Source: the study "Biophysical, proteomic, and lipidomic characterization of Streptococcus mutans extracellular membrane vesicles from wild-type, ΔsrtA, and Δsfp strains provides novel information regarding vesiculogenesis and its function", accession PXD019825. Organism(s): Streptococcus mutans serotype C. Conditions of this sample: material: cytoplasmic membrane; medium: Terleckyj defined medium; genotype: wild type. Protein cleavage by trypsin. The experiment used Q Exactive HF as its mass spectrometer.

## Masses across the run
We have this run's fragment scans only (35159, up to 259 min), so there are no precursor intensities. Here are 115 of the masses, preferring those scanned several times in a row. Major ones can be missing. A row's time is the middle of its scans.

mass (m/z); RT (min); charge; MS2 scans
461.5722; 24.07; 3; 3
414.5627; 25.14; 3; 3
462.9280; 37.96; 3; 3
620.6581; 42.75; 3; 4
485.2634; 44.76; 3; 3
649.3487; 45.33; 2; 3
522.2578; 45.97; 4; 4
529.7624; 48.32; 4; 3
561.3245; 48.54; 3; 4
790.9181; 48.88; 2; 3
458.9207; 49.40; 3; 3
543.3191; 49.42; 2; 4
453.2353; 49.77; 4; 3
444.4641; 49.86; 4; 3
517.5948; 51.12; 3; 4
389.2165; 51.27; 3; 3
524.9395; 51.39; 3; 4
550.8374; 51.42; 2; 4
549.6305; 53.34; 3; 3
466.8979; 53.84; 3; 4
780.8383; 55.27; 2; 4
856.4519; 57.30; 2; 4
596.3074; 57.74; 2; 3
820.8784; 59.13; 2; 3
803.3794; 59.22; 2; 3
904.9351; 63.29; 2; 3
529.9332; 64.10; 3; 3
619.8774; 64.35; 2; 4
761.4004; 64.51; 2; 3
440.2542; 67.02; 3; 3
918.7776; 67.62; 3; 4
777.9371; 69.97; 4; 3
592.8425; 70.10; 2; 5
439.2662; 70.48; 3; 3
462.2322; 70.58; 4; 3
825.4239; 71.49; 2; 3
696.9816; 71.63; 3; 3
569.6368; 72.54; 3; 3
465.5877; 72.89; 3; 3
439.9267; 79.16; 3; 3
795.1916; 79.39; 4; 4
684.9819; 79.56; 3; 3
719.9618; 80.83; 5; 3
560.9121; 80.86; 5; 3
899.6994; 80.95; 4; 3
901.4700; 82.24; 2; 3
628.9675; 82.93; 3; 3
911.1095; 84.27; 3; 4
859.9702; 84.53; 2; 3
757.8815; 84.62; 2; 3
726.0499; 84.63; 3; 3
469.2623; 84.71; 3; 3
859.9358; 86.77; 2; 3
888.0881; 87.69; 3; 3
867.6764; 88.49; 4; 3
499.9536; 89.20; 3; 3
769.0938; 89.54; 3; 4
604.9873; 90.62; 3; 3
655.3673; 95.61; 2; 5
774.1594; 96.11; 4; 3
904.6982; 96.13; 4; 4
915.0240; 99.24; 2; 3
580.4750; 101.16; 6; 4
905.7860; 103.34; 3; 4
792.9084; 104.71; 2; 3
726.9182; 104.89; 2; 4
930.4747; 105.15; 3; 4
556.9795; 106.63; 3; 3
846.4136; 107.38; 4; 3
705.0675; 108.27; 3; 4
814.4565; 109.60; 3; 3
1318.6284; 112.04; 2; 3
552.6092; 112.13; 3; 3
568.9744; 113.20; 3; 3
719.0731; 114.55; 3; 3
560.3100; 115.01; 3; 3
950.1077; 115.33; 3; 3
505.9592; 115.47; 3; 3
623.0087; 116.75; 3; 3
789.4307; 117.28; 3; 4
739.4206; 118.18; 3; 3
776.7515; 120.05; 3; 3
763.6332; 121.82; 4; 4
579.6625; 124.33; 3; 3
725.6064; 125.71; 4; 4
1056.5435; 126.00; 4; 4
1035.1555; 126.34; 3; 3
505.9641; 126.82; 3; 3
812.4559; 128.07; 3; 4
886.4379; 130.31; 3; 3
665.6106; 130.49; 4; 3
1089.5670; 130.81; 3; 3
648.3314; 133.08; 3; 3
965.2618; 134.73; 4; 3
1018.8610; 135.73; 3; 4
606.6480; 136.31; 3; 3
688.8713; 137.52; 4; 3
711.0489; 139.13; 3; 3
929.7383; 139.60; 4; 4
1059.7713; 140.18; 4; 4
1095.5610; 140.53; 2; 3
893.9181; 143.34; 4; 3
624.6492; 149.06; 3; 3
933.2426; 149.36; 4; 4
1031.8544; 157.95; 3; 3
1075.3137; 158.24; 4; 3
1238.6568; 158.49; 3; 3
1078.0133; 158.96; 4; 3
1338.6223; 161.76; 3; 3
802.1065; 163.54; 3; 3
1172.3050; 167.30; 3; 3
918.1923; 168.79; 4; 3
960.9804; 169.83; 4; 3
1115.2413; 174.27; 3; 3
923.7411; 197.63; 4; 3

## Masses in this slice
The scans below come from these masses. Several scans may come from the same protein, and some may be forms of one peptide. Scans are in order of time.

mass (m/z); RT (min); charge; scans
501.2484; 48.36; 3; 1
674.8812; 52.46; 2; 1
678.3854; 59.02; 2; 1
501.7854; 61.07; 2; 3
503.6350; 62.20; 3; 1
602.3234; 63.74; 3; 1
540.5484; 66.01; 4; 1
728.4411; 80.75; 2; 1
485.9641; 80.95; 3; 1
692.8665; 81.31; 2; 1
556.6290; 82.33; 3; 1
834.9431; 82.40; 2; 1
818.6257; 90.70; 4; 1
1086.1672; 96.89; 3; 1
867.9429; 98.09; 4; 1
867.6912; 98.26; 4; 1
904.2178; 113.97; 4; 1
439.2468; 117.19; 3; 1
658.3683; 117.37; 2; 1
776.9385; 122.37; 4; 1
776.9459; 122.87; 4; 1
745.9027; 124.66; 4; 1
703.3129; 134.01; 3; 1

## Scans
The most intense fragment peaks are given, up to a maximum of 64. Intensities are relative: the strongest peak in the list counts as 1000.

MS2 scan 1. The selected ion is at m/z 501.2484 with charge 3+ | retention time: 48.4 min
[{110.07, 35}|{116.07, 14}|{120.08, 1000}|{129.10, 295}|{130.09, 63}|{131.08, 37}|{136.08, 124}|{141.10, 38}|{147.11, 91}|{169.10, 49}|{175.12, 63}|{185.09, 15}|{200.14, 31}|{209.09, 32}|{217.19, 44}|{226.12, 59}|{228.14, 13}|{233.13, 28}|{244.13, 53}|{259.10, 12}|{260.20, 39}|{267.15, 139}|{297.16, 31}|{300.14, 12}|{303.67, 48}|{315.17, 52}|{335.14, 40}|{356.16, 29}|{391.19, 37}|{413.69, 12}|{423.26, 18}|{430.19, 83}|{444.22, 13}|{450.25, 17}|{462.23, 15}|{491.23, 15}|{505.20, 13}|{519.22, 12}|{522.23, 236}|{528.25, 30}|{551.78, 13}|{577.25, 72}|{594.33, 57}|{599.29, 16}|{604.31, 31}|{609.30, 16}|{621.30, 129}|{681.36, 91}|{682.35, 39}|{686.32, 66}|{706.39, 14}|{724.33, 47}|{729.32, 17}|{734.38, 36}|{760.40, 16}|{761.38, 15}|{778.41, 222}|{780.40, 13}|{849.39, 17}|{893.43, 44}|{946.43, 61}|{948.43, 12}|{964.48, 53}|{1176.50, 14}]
Peptide call: FFDKADPSGNYLK
Match confidence: 0.99
From: SDR family oxidoreductase (IGS65_001305, A0AAX1K2Z7)
Peak assignments:
147.11	y1
260.20	y2
423.26	y3
594.33	y5
681.36	y6
778.41	y7
893.43	y8
964.48	y9
604.31	y11(2+)
609.30	b5
724.33	b6
129.10	y1-H2O
130.09	y1-NH3
760.40	y7-H2O
761.38	y7-NH3
267.15	a2
185.09	PS internal
200.14	KA internal
244.13	DK internal
259.10	SGN internal
315.17	DKA internal
335.14	GNY internal
356.16	PSGN internal
430.19	DKAD internal
462.23	FDKA internal
519.22	PSGNY internal
120.08	immonium F
136.08	immonium Y
Further peaks fit a co-eluting peptide: RSYDVLPPAMAKDDPYSAHTDR (5+), giving y1 175.12, y3 391.19, b4 522.23, y4 528.25, y5 599.29, b5 621.30, y6 686.32, b6 734.38, y7 849.39, y10 1176.50

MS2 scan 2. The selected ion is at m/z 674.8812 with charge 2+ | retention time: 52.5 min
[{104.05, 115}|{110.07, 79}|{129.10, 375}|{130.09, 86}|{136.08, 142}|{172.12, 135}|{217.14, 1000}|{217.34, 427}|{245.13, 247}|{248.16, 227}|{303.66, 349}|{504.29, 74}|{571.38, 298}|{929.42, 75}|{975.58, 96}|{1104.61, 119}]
Peptide call: MIEFEKPIITK
Match confidence: 0.90
From: DNA-directed RNA polymerase subunit alpha (rpoA, Q8DS36)
Peak assignments:
248.16	y2
571.38	y5
975.58	y8
245.13	b2
129.10	y1-H2O
130.09	y1-NH3
217.14	a2
104.05	immonium M

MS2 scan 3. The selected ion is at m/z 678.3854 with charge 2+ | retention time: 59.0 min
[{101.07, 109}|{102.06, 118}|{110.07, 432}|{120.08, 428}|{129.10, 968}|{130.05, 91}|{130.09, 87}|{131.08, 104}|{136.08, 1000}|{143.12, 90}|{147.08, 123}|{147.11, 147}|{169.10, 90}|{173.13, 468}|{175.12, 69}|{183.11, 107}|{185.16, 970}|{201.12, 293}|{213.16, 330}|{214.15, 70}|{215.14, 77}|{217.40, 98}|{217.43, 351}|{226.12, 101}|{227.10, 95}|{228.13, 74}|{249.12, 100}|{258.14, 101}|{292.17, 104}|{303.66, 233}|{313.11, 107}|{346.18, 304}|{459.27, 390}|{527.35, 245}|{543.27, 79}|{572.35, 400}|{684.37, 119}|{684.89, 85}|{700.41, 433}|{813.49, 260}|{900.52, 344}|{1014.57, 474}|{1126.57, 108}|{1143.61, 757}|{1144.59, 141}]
Peptide call: LVENSLQIINGR
Match confidence: 0.99
From: cysteine-S-conjugate beta-lyase (IGS65_000395, A0AAX1K2K0)
Peak assignments:
175.12	y1
346.18	y3
459.27	y4
572.35	y5
700.41	y6
813.49	y7
900.52	y8
1014.57	y9
1143.61	y10
213.16	b2
543.27	b5
1126.57	y10-NH3
185.16	a2
173.13	SL-CO internal
183.11	SL-H2O internal
201.12	SL internal
228.13	IN internal
101.07	immonium Q
102.06	immonium E

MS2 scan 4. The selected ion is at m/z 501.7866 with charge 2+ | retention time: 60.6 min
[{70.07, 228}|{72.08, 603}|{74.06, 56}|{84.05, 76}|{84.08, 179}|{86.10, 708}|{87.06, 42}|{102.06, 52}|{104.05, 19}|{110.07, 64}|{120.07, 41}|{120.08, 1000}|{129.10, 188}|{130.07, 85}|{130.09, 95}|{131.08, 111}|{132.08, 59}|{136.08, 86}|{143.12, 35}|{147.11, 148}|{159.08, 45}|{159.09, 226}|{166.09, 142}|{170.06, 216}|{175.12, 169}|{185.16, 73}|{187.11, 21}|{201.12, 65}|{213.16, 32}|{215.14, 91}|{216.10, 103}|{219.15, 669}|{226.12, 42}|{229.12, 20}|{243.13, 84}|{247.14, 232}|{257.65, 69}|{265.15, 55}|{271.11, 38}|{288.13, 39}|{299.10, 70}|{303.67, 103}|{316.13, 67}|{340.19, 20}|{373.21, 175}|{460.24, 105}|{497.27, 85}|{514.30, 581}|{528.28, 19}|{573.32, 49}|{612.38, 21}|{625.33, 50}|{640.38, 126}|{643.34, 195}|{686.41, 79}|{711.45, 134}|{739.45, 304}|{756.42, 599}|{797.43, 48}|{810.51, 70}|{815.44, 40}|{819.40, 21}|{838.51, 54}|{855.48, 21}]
Peptide call: FVIEPLER
Match confidence: 0.99
From: DNA-directed RNA polymerase subunit alpha (rpoA, Q8DS36)
Peak assignments:
175.12	y1
514.30	y4
257.65	y4(2+)
643.34	y5
756.42	y6
247.14	b2
497.27	y4-NH3
625.33	y5-H2O
219.15	a2
185.16	VI-CO internal
213.16	VI internal
215.14	IE-CO internal
243.13	IE internal
340.19	IEP internal
70.07	immonium P
72.08	immonium V
84.05	immonium E-H2O
86.10	immonium L/I
102.06	immonium E
120.08	immonium F

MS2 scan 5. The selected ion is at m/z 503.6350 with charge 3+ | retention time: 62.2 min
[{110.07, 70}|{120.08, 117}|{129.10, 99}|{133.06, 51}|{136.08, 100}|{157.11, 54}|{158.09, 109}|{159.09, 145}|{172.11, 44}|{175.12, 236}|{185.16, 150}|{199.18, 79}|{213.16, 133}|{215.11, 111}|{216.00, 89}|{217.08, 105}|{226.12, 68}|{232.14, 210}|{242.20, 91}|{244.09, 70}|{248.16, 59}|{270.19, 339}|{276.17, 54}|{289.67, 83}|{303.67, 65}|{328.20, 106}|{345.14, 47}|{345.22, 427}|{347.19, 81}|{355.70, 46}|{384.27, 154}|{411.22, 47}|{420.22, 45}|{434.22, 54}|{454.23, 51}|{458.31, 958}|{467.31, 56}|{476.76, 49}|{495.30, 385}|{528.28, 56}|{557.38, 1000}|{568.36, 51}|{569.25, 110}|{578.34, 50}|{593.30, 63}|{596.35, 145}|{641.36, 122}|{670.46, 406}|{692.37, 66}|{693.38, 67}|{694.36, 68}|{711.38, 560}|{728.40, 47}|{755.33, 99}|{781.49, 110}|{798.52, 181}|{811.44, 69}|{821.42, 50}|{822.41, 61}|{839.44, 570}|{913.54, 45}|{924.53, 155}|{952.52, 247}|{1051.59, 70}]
Peptide call: RLPQTDQLVLLGR
Match confidence: 0.99
From: SDR family oxidoreductase (IGS65_001305, A0AAX1K2Z7)
Peak assignments:
175.12	y1
232.14	y2
345.22	y3
458.31	y4
557.38	y5
670.46	y6
798.52	y7
913.54	y8
270.19	b2
495.30	b4
248.16	b4(2+)
596.35	b5
711.38	b6
839.44	b7
420.22	b7(2+)
952.52	b8
476.76	b8(2+)
1051.59	b9
157.11	y1-H2O
158.09	y1-NH3
215.11	y2-NH3
328.20	y3-NH3
781.49	y7-NH3
578.34	b5-H2O
289.67	b5-H2O(2+)
694.36	b6-NH3
347.19	b6-H2O(2+)
821.42	b7-H2O
822.41	b7-NH3
411.22	b7-H2O(2+)
242.20	a2
467.31	a4
568.36	a5
811.44	a7
924.53	a8
185.16	LV-CO internal
213.16	LV internal
217.08	TD internal
226.12	PQ internal
244.09	DQ internal
345.14	QTD internal

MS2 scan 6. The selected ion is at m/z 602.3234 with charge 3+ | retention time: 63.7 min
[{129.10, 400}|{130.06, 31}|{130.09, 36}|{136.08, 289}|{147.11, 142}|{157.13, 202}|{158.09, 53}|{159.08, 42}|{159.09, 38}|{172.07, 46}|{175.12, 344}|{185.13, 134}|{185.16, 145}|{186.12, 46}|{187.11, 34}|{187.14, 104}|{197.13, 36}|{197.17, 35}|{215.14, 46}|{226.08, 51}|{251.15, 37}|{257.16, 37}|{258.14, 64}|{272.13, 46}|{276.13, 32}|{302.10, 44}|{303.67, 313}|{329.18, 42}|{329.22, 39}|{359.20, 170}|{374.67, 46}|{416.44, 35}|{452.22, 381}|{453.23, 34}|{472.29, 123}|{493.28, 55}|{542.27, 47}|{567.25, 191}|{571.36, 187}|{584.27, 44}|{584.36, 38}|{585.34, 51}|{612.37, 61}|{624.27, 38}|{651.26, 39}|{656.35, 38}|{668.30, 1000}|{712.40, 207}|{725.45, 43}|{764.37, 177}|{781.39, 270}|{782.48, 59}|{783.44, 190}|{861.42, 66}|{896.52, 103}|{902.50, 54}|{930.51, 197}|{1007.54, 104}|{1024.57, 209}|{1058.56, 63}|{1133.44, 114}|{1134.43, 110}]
Peptide call: KLLQELGNQITDYNR
Match confidence: 0.99
From: Suppressor of fused domain protein (IGS65_007860, A0AAX1K1F5)
Peak assignments:
175.12	y1
452.22	y3
567.25	y4
668.30	y5
781.39	y6
612.37	b5
725.45	b6
782.48	b7
896.52	b8
1024.57	b9
158.09	y1-NH3
272.13	y2-NH3
172.07	GN internal
187.14	IT-CO internal
197.13	IT-H2O internal
215.14	IT internal
136.08	immonium Y
Further peaks fit a co-eluting peptide: RLDVLDAFQK (2+), giving y1 147.11, y4 493.28, b6 712.40, b8 930.51, b9 1058.56

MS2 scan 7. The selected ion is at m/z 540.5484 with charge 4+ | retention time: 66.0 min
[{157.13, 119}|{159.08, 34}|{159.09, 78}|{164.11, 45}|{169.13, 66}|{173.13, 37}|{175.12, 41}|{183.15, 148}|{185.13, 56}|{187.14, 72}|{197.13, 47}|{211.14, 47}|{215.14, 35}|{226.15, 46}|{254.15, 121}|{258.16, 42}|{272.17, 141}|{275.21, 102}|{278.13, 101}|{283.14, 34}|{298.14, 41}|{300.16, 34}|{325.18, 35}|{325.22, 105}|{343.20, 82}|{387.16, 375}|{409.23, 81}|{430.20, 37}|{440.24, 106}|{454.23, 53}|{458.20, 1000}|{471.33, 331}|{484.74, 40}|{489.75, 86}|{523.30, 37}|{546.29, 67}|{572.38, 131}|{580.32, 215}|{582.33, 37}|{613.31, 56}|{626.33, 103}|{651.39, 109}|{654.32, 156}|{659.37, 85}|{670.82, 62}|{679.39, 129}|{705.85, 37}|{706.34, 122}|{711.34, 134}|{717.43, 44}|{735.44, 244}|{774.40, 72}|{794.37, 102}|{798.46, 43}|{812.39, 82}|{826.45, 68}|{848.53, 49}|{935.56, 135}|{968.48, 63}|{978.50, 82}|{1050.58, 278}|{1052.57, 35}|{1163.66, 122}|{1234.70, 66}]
Peptide call: RDDAPVGTLAIDSIYTPVKK
Match confidence: 0.99
From: DNA-directed RNA polymerase subunit alpha (rpoA, Q8DS36)
Peak assignments:
275.21	y2
471.33	y4
572.38	y5
735.44	y6
848.53	y7
935.56	y8
1050.58	y9
1163.66	y10
582.33	y10(2+)
1234.70	y11
387.16	b3
458.20	b4
278.13	b5(2+)
654.32	b6
711.34	b7
812.39	b8
717.43	y6-H2O
794.37	b8-H2O
454.23	b9-H2O(2+)
978.50	b10-H2O
489.75	b10-H2O(2+)
546.29	b11-H2O(2+)
430.20	a4
626.33	a6
157.13	LA-CO internal
159.08	GT internal
169.13	PV-CO internal
185.13	LA internal
187.14	TL-CO internal
197.13	PV internal
215.14	TL internal
254.15	PVG internal
300.16	AID internal
325.18	APVG internal
325.22	PVK internal
343.20	GTLA internal

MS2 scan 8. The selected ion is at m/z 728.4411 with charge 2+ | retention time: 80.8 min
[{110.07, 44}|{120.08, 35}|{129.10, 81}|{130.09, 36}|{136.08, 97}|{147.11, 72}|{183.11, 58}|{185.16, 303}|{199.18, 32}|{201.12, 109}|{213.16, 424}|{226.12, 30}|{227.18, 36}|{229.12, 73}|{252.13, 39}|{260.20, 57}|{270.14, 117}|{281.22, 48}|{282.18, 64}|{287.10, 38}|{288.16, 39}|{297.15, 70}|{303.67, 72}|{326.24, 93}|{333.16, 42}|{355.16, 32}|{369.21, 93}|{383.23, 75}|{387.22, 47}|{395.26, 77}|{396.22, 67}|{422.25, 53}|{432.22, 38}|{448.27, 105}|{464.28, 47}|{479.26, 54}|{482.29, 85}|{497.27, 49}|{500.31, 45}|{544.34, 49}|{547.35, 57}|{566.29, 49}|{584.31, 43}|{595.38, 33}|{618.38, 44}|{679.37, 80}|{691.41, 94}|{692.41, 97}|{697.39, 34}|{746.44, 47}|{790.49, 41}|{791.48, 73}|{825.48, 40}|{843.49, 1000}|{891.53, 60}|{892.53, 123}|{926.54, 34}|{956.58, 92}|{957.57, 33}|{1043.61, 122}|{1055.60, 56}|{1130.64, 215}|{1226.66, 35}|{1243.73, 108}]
Peptide call: VLLSSLPGAAVTSIK
Match confidence: 0.99
From: DNA-directed RNA polymerase subunit alpha (rpoA, Q8DS36)
Peak assignments:
147.11	y1
260.20	y2
448.27	y4
547.35	y5
618.38	y6
746.44	y8
843.49	y9
422.25	y9(2+)
956.58	y10
1043.61	y11
1130.64	y12
1243.73	y13
213.16	b2
326.24	b3
500.31	b5
129.10	y1-H2O
130.09	y1-NH3
825.48	y9-H2O
395.26	b4-H2O
482.29	b5-H2O
595.38	b6-H2O
891.53	b10-H2O
185.16	a2
183.11	LS-H2O internal
199.18	LL-CO internal
201.12	LS internal
226.12	PGA internal
227.18	LL internal
270.14	LSS-H2O internal
288.16	LSS internal
297.15	PGAA internal
396.22	PGAAV internal

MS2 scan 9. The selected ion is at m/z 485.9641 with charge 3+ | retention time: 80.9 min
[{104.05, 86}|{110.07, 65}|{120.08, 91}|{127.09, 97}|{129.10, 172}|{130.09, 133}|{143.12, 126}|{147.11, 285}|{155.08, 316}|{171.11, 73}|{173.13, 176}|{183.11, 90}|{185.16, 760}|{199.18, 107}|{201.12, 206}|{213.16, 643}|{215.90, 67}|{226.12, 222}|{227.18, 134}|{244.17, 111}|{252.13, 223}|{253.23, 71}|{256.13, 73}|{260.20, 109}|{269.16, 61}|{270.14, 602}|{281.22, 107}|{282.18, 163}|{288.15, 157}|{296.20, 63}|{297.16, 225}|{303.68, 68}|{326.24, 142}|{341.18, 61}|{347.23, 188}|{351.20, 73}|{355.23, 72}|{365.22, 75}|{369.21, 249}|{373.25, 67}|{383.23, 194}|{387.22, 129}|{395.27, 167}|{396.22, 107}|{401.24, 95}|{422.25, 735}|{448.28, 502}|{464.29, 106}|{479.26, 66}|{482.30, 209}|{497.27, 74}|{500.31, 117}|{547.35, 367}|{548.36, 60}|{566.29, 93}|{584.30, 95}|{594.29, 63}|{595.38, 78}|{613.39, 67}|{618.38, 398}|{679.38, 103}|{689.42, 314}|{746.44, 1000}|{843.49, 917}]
The same neutral mass as scan 8, at another charge and at about the same time. Recurring here: scan 8's y1, y2, y4, y5, y6, y8, y9 and y9(2+).
Peptide call: VLLSSLPGAAVTSIK
Match confidence: 0.99
From: DNA-directed RNA polymerase subunit alpha (rpoA, Q8DS36)
Peak assignments:
147.11	y1
260.20	y2
347.23	y3
448.28	y4
547.35	y5
618.38	y6
689.42	y7
746.44	y8
843.49	y9
422.25	y9(2+)
213.16	b2
326.24	b3
500.31	b5
613.39	b6
129.10	y1-H2O
130.09	y1-NH3
395.27	b4-H2O
482.30	b5-H2O
595.38	b6-H2O
185.16	a2
127.09	PG-CO internal
143.12	AV-CO internal
155.08	PG internal
171.11	AV internal
173.13	LS-CO internal
183.11	LS-H2O internal
199.18	LL-CO internal
201.12	LS internal
226.12	PGA internal
227.18	LL internal
270.14	LSS-H2O internal
288.15	LSS internal
297.16	PGAA internal
396.22	PGAAV internal
401.24	LLSS internal
497.27	PGAAVT internal

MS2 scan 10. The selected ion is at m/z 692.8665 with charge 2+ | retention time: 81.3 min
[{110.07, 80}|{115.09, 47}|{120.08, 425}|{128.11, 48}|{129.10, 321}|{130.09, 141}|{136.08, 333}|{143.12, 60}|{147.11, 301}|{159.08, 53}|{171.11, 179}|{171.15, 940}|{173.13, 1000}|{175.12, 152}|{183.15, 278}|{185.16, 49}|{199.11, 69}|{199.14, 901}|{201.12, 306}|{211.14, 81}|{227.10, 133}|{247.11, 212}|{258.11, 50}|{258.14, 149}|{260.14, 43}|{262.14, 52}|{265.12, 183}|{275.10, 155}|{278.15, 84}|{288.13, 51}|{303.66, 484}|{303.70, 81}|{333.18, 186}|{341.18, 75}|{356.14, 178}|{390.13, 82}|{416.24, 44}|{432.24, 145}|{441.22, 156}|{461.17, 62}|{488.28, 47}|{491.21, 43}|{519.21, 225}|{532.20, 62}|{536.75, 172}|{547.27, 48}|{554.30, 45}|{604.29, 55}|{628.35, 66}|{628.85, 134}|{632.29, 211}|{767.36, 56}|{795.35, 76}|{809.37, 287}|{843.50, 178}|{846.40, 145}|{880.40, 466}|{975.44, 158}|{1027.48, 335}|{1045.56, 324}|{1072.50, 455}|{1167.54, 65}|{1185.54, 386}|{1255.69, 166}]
Peptide call: VVLPEEYIYMK picked at isotope +1
Match confidence: 0.99
From: Suppressor of fused domain protein (IGS65_007860, A0AAX1K1F5)
Peak assignments:
147.11	y1
278.15	y2
441.22	y3
554.30	y4
846.40	y6
975.44	y7
1072.50	y8
536.75	y8(2+)
199.14	b2
129.10	y1-H2O
130.09	y1-NH3
171.15	a2
356.14	PEE internal
519.21	PEEY internal
632.29	PEEYI internal
795.35	PEEYIY internal
136.08	immonium Y

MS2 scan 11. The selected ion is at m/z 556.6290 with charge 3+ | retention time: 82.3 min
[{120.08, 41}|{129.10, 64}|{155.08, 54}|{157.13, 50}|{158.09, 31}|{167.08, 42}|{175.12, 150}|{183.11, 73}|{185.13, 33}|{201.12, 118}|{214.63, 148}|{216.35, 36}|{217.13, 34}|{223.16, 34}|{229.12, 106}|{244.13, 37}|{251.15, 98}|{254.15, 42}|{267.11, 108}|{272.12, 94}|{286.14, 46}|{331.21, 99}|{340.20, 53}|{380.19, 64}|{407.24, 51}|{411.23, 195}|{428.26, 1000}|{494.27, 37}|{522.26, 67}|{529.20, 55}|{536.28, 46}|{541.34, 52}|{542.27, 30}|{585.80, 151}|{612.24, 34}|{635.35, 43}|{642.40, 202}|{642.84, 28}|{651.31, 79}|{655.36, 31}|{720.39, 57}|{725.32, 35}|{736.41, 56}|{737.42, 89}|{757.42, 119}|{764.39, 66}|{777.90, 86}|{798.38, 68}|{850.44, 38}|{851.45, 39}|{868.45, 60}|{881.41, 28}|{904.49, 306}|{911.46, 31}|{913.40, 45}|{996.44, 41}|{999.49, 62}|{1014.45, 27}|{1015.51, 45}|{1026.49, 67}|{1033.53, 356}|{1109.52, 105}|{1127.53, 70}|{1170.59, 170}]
Peptide call: IDGVLHEFDTIPGVR
Match confidence: 0.99
From: DNA-directed RNA polymerase subunit alpha (rpoA, Q8DS36)
Peak assignments:
175.12	y1
331.21	y3
428.26	y4
214.63	y4(2+)
541.34	y5
642.40	y6
757.42	y7
904.49	y8
1033.53	y9
1170.59	y10
585.80	y10(2+)
720.39	y13(2+)
777.90	y14(2+)
229.12	b2
286.14	b3
635.35	b6
764.39	b7
911.46	b8
1026.49	b9
1127.53	b10
158.09	y1-NH3
411.23	y4-NH3
1015.51	y9-H2O
1109.52	b10-H2O
201.12	a2
155.08	PG internal
223.16	LH-CO internal
251.15	LH internal
254.15	PGV internal
267.11	HE internal
272.12	DGV internal
380.19	LHE internal
407.24	GVLH internal
529.20	HEFD internal
120.08	immonium F

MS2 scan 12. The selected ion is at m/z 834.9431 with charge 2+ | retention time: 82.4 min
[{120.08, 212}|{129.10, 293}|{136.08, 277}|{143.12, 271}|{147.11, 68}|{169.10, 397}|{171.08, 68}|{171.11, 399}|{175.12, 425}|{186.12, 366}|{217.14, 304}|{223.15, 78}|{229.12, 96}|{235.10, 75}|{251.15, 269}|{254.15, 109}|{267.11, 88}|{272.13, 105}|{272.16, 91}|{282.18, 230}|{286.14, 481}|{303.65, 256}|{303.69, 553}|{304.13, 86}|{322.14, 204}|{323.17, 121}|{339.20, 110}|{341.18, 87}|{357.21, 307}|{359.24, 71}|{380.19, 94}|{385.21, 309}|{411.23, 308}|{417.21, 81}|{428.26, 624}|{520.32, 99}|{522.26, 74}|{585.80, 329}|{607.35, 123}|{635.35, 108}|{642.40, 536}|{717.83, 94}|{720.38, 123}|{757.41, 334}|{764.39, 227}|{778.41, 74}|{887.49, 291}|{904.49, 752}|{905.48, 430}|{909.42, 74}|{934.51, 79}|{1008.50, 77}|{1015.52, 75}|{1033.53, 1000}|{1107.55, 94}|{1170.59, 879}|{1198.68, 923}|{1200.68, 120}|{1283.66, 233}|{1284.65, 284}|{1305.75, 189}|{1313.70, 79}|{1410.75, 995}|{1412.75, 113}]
Peptide call: IDGVLHEFDTIPGVR picked at isotope +1
Match confidence: 0.99
From: DNA-directed RNA polymerase subunit alpha (rpoA, Q8DS36)
Peak assignments:
175.12	y1
428.26	y4
642.40	y6
757.41	y7
904.49	y8
1033.53	y9
1170.59	y10
585.80	y10(2+)
1283.66	y11
720.38	y13(2+)
229.12	b2
286.14	b3
385.21	b4
635.35	b6
764.39	b7
411.23	y4-NH3
1015.52	y9-H2O
1008.50	b9-H2O
357.21	a4
607.35	a6
223.15	LH-CO internal
251.15	LH internal
254.15	PGV internal
267.11	HE internal
272.13	DGV internal
380.19	LHE internal
120.08	immonium F
1284.65	y11 13C

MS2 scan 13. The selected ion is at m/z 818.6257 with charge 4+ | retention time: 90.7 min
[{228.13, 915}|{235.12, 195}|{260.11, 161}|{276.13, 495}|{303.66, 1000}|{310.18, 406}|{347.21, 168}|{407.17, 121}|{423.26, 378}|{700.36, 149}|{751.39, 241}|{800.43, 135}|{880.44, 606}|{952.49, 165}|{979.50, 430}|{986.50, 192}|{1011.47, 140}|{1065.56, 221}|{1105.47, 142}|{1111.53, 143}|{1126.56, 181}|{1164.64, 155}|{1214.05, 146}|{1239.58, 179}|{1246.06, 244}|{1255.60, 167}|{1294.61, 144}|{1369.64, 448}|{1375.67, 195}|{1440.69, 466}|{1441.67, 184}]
Peptide call: GVAFGAMFPHSTDTM(ox)HQANEFVEVNDLYK
Match confidence: 0.65
Lower-ranked matches: GVAFGAM(ox)FPHSTDTMHQANEFVEVNDLYK 0.25
From: Dipeptidase (pepV, Q8DTT4)
Peak assignments, assuming the first:
310.18	y2
423.26	y3
751.39	y6
880.44	y7
979.50	y8
1126.56	y9
1255.60	y10
1369.64	y11
1440.69	y12
1246.06	y21(2+)
228.13	b3
1214.05	y21-CH4SO(2+)
235.12	PH internal
260.11	GAM internal
276.13	AFG internal
407.17	FGAM internal

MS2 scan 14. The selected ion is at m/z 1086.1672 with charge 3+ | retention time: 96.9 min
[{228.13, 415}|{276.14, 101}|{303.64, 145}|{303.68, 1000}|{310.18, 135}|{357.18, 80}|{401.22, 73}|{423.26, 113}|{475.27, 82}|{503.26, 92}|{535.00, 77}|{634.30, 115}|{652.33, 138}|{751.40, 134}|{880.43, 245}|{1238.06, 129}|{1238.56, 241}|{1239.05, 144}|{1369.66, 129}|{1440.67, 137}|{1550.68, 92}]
Peptide call: GVAFGAMFPHSTDTMHQANEFVEVNDLYK picked at isotope +1
Match confidence: 0.90
From: Dipeptidase (pepV, Q8DTT4)
Peak assignments:
310.18	y2
423.26	y3
652.33	y5
751.40	y6
1369.66	y11
1238.06	y21(2+)
228.13	b3
503.26	b6
634.30	b7
1550.68	b15
475.27	a6
276.14	AFG internal
1238.56	y21(2+) 13C

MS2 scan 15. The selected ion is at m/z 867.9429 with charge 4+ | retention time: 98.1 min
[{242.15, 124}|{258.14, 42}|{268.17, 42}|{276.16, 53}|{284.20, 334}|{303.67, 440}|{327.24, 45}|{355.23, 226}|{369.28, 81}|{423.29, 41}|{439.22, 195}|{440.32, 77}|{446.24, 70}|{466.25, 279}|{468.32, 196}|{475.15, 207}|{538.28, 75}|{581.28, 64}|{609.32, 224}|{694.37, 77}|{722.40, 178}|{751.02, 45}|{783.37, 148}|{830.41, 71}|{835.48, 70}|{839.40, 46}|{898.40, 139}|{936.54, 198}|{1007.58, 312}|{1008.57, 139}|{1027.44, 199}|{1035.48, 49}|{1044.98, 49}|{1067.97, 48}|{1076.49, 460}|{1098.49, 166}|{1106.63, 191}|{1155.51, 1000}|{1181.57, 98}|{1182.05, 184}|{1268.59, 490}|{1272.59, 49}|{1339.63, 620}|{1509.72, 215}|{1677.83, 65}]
Peptide call: EVTLSEHEQKPHYVPM(ox)DDPLVATLLAVYEK picked at isotope +1
Match confidence: 0.90
From: Dipeptidase (pepV, Q8DTT4)
Peak assignments:
276.16	y2
439.22	y3
538.28	y4
609.32	y5
722.40	y6
835.48	y7
936.54	y8
1007.58	y9
1106.63	y10
1181.57	b10
1677.83	b14
839.40	b14(2+)
1076.49	b18(2+)
258.14	y2-H2O
1035.48	b9-H2O
830.41	b14-H2O(2+)
1067.97	b18-NH3(2+)
284.20	LVA internal
475.15	PM(ox)DD internal

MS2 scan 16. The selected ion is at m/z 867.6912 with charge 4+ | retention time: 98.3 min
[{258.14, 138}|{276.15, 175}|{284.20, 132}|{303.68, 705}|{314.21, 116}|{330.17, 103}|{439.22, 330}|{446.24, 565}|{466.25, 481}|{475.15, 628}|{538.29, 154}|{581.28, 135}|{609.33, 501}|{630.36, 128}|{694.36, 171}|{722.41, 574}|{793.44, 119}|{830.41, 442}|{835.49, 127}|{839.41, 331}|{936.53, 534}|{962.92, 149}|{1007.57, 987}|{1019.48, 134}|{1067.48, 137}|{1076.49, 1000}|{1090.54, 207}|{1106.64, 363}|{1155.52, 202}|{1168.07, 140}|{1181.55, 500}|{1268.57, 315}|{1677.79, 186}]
Peptide call: EVTLSEHEQKPHYVPM(ox)DDPLVATLLAVYEK
Match confidence: 0.90
From: Dipeptidase (pepV, Q8DTT4)
Peak assignments:
276.15	y2
439.22	y3
538.29	y4
609.33	y5
722.41	y6
835.49	y7
936.53	y8
1007.57	y9
1106.64	y10
330.17	b3
839.41	b14(2+)
1076.49	b18(2+)
1181.55	b20(2+)
258.14	y2-H2O
830.41	b14-H2O(2+)
1067.48	b18-H2O(2+)
284.20	LVA internal
314.21	VTL internal

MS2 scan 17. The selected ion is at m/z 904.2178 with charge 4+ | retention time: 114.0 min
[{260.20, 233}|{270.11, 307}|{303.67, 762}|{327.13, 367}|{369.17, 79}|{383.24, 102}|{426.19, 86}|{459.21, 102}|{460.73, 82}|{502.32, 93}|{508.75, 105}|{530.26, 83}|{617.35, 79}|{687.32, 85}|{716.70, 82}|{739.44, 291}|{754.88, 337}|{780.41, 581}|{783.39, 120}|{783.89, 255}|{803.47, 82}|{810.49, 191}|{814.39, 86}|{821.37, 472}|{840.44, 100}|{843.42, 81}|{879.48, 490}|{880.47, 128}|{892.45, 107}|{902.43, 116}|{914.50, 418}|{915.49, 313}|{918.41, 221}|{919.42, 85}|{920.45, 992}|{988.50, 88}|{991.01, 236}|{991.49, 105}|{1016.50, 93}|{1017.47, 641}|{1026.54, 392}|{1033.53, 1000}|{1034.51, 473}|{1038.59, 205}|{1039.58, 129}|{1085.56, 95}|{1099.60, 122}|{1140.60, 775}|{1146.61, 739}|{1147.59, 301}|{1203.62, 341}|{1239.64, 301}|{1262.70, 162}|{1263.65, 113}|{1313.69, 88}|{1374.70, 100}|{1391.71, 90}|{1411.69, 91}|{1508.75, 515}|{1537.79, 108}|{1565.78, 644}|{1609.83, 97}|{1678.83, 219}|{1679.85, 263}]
Peptide call: QLANNQHEVPTVGMIATQAAFQYGKPWLEELK picked at isotope +2
Match confidence: 0.50
From: cysteine-S-conjugate beta-lyase (IGS65_000395, A0AAX1K2K0), if the peptide is right
Peak assignments:
260.20	y2
914.50	y7
1099.60	y9
1262.70	y10
1537.79	y12
1679.85	y14
840.44	y14(2+)
1034.51	b9
918.41	b8-NH3
459.21	b8-H2O(2+)
1016.50	b9-H2O
1017.47	b9-NH3
508.75	b9-H2O(2+)
1313.69	b12-H2O
843.42	b16-H2O(2+)

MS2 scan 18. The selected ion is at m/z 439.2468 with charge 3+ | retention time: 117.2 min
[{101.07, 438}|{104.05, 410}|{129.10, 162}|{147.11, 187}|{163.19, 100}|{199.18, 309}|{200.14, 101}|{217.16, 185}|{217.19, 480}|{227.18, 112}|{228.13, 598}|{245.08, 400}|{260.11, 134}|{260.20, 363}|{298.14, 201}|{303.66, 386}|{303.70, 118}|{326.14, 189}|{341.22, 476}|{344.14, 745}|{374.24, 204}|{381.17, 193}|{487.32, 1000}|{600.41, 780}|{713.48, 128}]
Peptide call: EDVMQIILNIK
Match confidence: 0.99
From: DNA-directed RNA polymerase subunit alpha (rpoA, Q8DS36)
Peak assignments:
147.11	y1
260.20	y2
374.24	y3
487.32	y4
600.41	y5
245.08	b2
344.14	b3
129.10	y1-H2O
326.14	b3-H2O
199.18	II-CO internal
200.14	LN-CO internal
227.18	II internal
228.13	LN internal
260.11	MQ internal
341.22	ILN internal
101.07	immonium Q
104.05	immonium M

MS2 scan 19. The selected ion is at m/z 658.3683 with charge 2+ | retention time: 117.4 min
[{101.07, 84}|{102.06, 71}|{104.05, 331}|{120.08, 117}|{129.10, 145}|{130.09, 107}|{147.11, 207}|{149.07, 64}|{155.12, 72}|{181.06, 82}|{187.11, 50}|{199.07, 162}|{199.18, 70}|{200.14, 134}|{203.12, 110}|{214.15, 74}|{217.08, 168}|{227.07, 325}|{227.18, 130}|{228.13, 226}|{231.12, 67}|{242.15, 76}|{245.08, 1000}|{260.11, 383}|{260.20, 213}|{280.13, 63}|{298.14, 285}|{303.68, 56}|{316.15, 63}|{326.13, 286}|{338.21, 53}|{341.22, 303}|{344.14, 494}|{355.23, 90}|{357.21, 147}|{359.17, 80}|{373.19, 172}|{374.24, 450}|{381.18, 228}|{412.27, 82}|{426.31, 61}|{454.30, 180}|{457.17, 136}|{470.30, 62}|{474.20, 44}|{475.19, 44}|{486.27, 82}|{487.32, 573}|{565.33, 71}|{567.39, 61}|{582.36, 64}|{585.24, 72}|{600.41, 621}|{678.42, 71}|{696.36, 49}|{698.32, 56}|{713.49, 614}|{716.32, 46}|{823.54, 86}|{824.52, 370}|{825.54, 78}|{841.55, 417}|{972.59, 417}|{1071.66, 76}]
The same neutral mass as scan 18, in a different charge state and at about the same time. Recurring here: that scan's b2, b3, y1, y2, y3, y4 and y5.
Peptide call: EDVMQIILNIK
Match confidence: 0.99
From: DNA-directed RNA polymerase subunit alpha (rpoA, Q8DS36)
Peak assignments:
147.11	y1
260.20	y2
374.24	y3
487.32	y4
600.41	y5
713.49	y6
841.55	y7
972.59	y8
1071.66	y9
245.08	b2
344.14	b3
475.19	b4
716.32	b6
129.10	y1-H2O
130.09	y1-NH3
357.21	y3-NH3
470.30	y4-NH3
824.52	y7-NH3
227.07	b2-H2O
326.13	b3-H2O
457.17	b4-H2O
585.24	b5-H2O
698.32	b6-H2O
102.06	a1
217.08	a2
316.15	a3
199.18	II-CO internal
200.14	LN-CO internal
203.12	VM-CO internal
214.15	QI-CO internal
227.18	II internal
228.13	LN internal
231.12	VM internal
242.15	QI internal
260.11	MQ internal
341.22	ILN internal
355.23	QII internal
359.17	VMQ internal
373.19	MQI internal
454.30	IILN internal
474.20	DVMQ internal
486.27	MQII internal
101.07	immonium Q
104.05	immonium M

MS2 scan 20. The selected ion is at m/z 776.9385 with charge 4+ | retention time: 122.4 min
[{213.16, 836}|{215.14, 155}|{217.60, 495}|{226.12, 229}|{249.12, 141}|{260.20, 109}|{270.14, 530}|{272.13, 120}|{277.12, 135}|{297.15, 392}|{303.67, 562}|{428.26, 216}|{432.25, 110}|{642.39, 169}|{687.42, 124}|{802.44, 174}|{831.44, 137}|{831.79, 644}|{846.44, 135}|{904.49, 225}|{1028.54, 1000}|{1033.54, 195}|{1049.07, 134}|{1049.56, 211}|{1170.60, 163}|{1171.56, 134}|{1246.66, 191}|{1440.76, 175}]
Against scan 11, the neutral mass is about 1436.86 Da heavier. Recurring here: scan 11's y4, y6, y8, y9 and y10.
Peptide call: VLLSSLPGAAVTSIKIDGVLHEFDTIPGVR
Match confidence: 0.90
From: DNA-directed RNA polymerase subunit alpha (rpoA, Q8DS36)
Peak assignments:
428.26	y4
642.39	y6
904.49	y8
1033.54	y9
1170.60	y10
1049.07	y19(2+)
1246.66	y24(2+)
213.16	b2
226.12	PGA internal
272.13	DGV internal
297.15	PGAA internal
1049.56	y19(2+) 13C

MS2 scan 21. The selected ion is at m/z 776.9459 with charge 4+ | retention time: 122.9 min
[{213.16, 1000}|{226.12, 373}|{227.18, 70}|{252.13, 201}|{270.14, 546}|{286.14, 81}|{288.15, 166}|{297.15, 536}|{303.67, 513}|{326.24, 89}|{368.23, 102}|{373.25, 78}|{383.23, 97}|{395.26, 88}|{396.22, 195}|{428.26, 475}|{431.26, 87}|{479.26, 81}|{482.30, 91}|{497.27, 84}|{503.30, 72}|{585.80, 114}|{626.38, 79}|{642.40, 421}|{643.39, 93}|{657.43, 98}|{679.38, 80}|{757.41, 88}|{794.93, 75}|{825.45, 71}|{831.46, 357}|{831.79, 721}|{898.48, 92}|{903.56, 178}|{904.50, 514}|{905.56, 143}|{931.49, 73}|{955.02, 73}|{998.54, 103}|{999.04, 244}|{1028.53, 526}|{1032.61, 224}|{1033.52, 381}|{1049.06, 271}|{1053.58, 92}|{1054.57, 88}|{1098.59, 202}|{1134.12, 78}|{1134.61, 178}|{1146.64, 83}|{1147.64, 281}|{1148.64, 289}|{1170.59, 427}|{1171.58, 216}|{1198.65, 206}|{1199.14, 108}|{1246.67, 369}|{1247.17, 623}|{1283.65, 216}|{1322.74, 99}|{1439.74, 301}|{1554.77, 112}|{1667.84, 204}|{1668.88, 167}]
The same precursor as scan 20. Recurring here: scan 20's b2, y4, y6, y8, y9, y10, y19(2+) and y24(2+).
Peptide call: VLLSSLPGAAVTSIKIDGVLHEFDTIPGVR
Match confidence: 0.90
From: DNA-directed RNA polymerase subunit alpha (rpoA, Q8DS36)
Peak assignments:
428.26	y4
642.40	y6
757.41	y7
904.50	y8
1033.52	y9
1170.59	y10
585.80	y10(2+)
1283.65	y11
1439.74	y13
1554.77	y14
1667.84	y15
898.48	y16(2+)
955.02	y17(2+)
998.54	y18(2+)
1049.06	y19(2+)
1098.59	y20(2+)
1134.12	y21(2+)
1246.67	y24(2+)
831.46	y24(3+)
213.16	b2
326.24	b3
825.45	y15-H2O(2+)
395.26	b4-H2O
482.30	b5-H2O
226.12	PGA internal
227.18	LL internal
270.14	LSS-H2O internal
286.14	IDG internal
288.15	LSS internal
297.15	PGAA internal
396.22	PGAAV internal
479.26	VLHE internal
497.27	PGAAVT internal
999.04	y18(2+) 13C
1247.17	y24(2+) 13C

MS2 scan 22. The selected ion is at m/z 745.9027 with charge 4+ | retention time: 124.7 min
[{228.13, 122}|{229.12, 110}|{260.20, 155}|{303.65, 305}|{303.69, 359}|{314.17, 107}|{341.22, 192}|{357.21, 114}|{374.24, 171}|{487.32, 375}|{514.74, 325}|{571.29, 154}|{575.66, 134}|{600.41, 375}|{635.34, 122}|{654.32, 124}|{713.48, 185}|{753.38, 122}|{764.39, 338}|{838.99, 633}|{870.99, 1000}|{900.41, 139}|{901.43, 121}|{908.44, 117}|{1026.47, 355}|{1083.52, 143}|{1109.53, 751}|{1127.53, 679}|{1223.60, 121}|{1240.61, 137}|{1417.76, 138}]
Against scan 11, the neutral mass is about 1312.72 Da heavier. Shared peaks include that scan's b2, b6, b7, b9 and b10. Shifted by that mass, divided by the ion's charge: scan 11's y4(2+) to 870.99 (y15(2+) here).
Peptide call: IDGVLHEFDTIPGVREDVM(ox)QIILNIK
Match confidence: 0.90
From: DNA-directed RNA polymerase subunit alpha (rpoA, Q8DS36)
Peak assignments:
260.20	y2
374.24	y3
487.32	y4
600.41	y5
713.48	y6
870.99	y15(2+)
229.12	b2
635.34	b6
764.39	b7
1026.47	b9
1127.53	b10
1240.61	b11
1417.76	b25(2+)
357.21	y3-NH3
838.99	y15-CH4SO(2+)
1109.53	b10-H2O
228.13	LN internal
341.22	ILN internal
654.32	PGVRED internal

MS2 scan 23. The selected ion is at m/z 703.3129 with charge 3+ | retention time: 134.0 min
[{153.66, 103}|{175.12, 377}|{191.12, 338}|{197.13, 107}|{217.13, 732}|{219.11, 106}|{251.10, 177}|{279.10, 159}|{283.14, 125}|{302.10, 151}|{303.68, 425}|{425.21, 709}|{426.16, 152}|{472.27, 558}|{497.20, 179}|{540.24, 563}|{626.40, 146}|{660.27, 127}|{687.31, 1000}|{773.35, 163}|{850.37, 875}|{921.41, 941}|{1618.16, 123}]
Peptide call: AFYDYIADDIAYFDYSR
Match confidence: 0.99
From: YjjG family noncanonical pyrimidine nucleotidase (IGS65_002100, A0AAX1K3D2)
Peak assignments:
175.12	y1
425.21	y3
540.24	y4
687.31	y5
850.37	y6
921.41	y7
219.11	b2
497.20	b4
660.27	b5
773.35	b6
191.12	a2
251.10	YS internal
279.10	YD internal
426.16	FYD internal

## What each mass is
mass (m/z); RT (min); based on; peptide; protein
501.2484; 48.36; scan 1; FFDKADPSGNYLK; SDR family oxidoreductase (A0AAX1K2Z7)
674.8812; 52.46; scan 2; MIEFEKPIITK; rpoA
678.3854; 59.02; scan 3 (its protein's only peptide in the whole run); LVENSLQIINGR; cysteine-S-conjugate beta-lyase (A0AAX1K2K0) (rests on one peptide)
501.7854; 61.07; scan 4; FVIEPLER; rpoA
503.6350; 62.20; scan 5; RLPQTDQLVLLGR; SDR family oxidoreductase (A0AAX1K2Z7)
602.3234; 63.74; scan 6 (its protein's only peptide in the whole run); KLLQELGNQITDYNR; Suppressor of fused domain protein (A0AAX1K1F5) (rests on one peptide)
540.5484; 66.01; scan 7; RDDAPVGTLAIDSIYTPVKK; rpoA
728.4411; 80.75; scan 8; VLLSSLPGAAVTSIK; rpoA
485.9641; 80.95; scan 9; VLLSSLPGAAVTSIK; rpoA
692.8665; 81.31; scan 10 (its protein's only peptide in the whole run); VVLPEEYIYMK picked at isotope +1; Suppressor of fused domain protein (A0AAX1K1F5) (rests on one peptide)
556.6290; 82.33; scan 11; IDGVLHEFDTIPGVR; rpoA
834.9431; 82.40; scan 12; IDGVLHEFDTIPGVR picked at isotope +1; rpoA
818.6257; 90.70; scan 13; GVAFGAMFPHSTDTM(ox)HQANEFVEVNDLYK (site uncertain); pepV
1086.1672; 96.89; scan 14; GVAFGAMFPHSTDTMHQANEFVEVNDLYK picked at isotope +1; pepV
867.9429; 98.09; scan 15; EVTLSEHEQKPHYVPM(ox)DDPLVATLLAVYEK picked at isotope +1; pepV
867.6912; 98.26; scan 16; EVTLSEHEQKPHYVPM(ox)DDPLVATLLAVYEK; pepV
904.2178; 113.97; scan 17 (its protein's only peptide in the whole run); QLANNQHEVPTVGMIATQAAFQYGKPWLEELK picked at isotope +2 (uncertain); cysteine-S-conjugate beta-lyase (A0AAX1K2K0), if the peptide is right (rests on one peptide)
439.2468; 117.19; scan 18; EDVMQIILNIK; rpoA
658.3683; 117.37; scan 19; EDVMQIILNIK; rpoA
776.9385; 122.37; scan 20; VLLSSLPGAAVTSIKIDGVLHEFDTIPGVR; rpoA
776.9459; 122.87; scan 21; VLLSSLPGAAVTSIKIDGVLHEFDTIPGVR; rpoA
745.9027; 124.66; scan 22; IDGVLHEFDTIPGVREDVM(ox)QIILNIK; rpoA
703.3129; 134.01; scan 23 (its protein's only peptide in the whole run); AFYDYIADDIAYFDYSR; YjjG family noncanonical pyrimidine nucleotidase (A0AAX1K3D2) (rests on one peptide)

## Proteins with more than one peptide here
- Scans 1 and 5: 2 peptides of SDR family oxidoreductase (IGS65_001305, A0AAX1K2Z7). These scans cover residues 22-34 and 184-196 of its 254 residues.
- Scans 2, 4, 7, 8, 9, 11, 12, 18, 19, 20, 21 and 22: 8 peptides of DNA-directed RNA polymerase subunit alpha (rpoA, Q8DS36). These scans cover residues 1-11, 21-28, 41-81 and 154-173 of its 312 residues.
- Scans 6 and 10: 2 peptides of Suppressor of fused domain protein (IGS65_007860, A0AAX1K1F5). These scans cover residues 145-155 and 217-231 of its 235 residues.
- Scans 13, 14, 15 and 16: 2 peptides of Dipeptidase (pepV, Q8DTT4). These scans cover residues 376-405 and 428-456 of its 470 residues.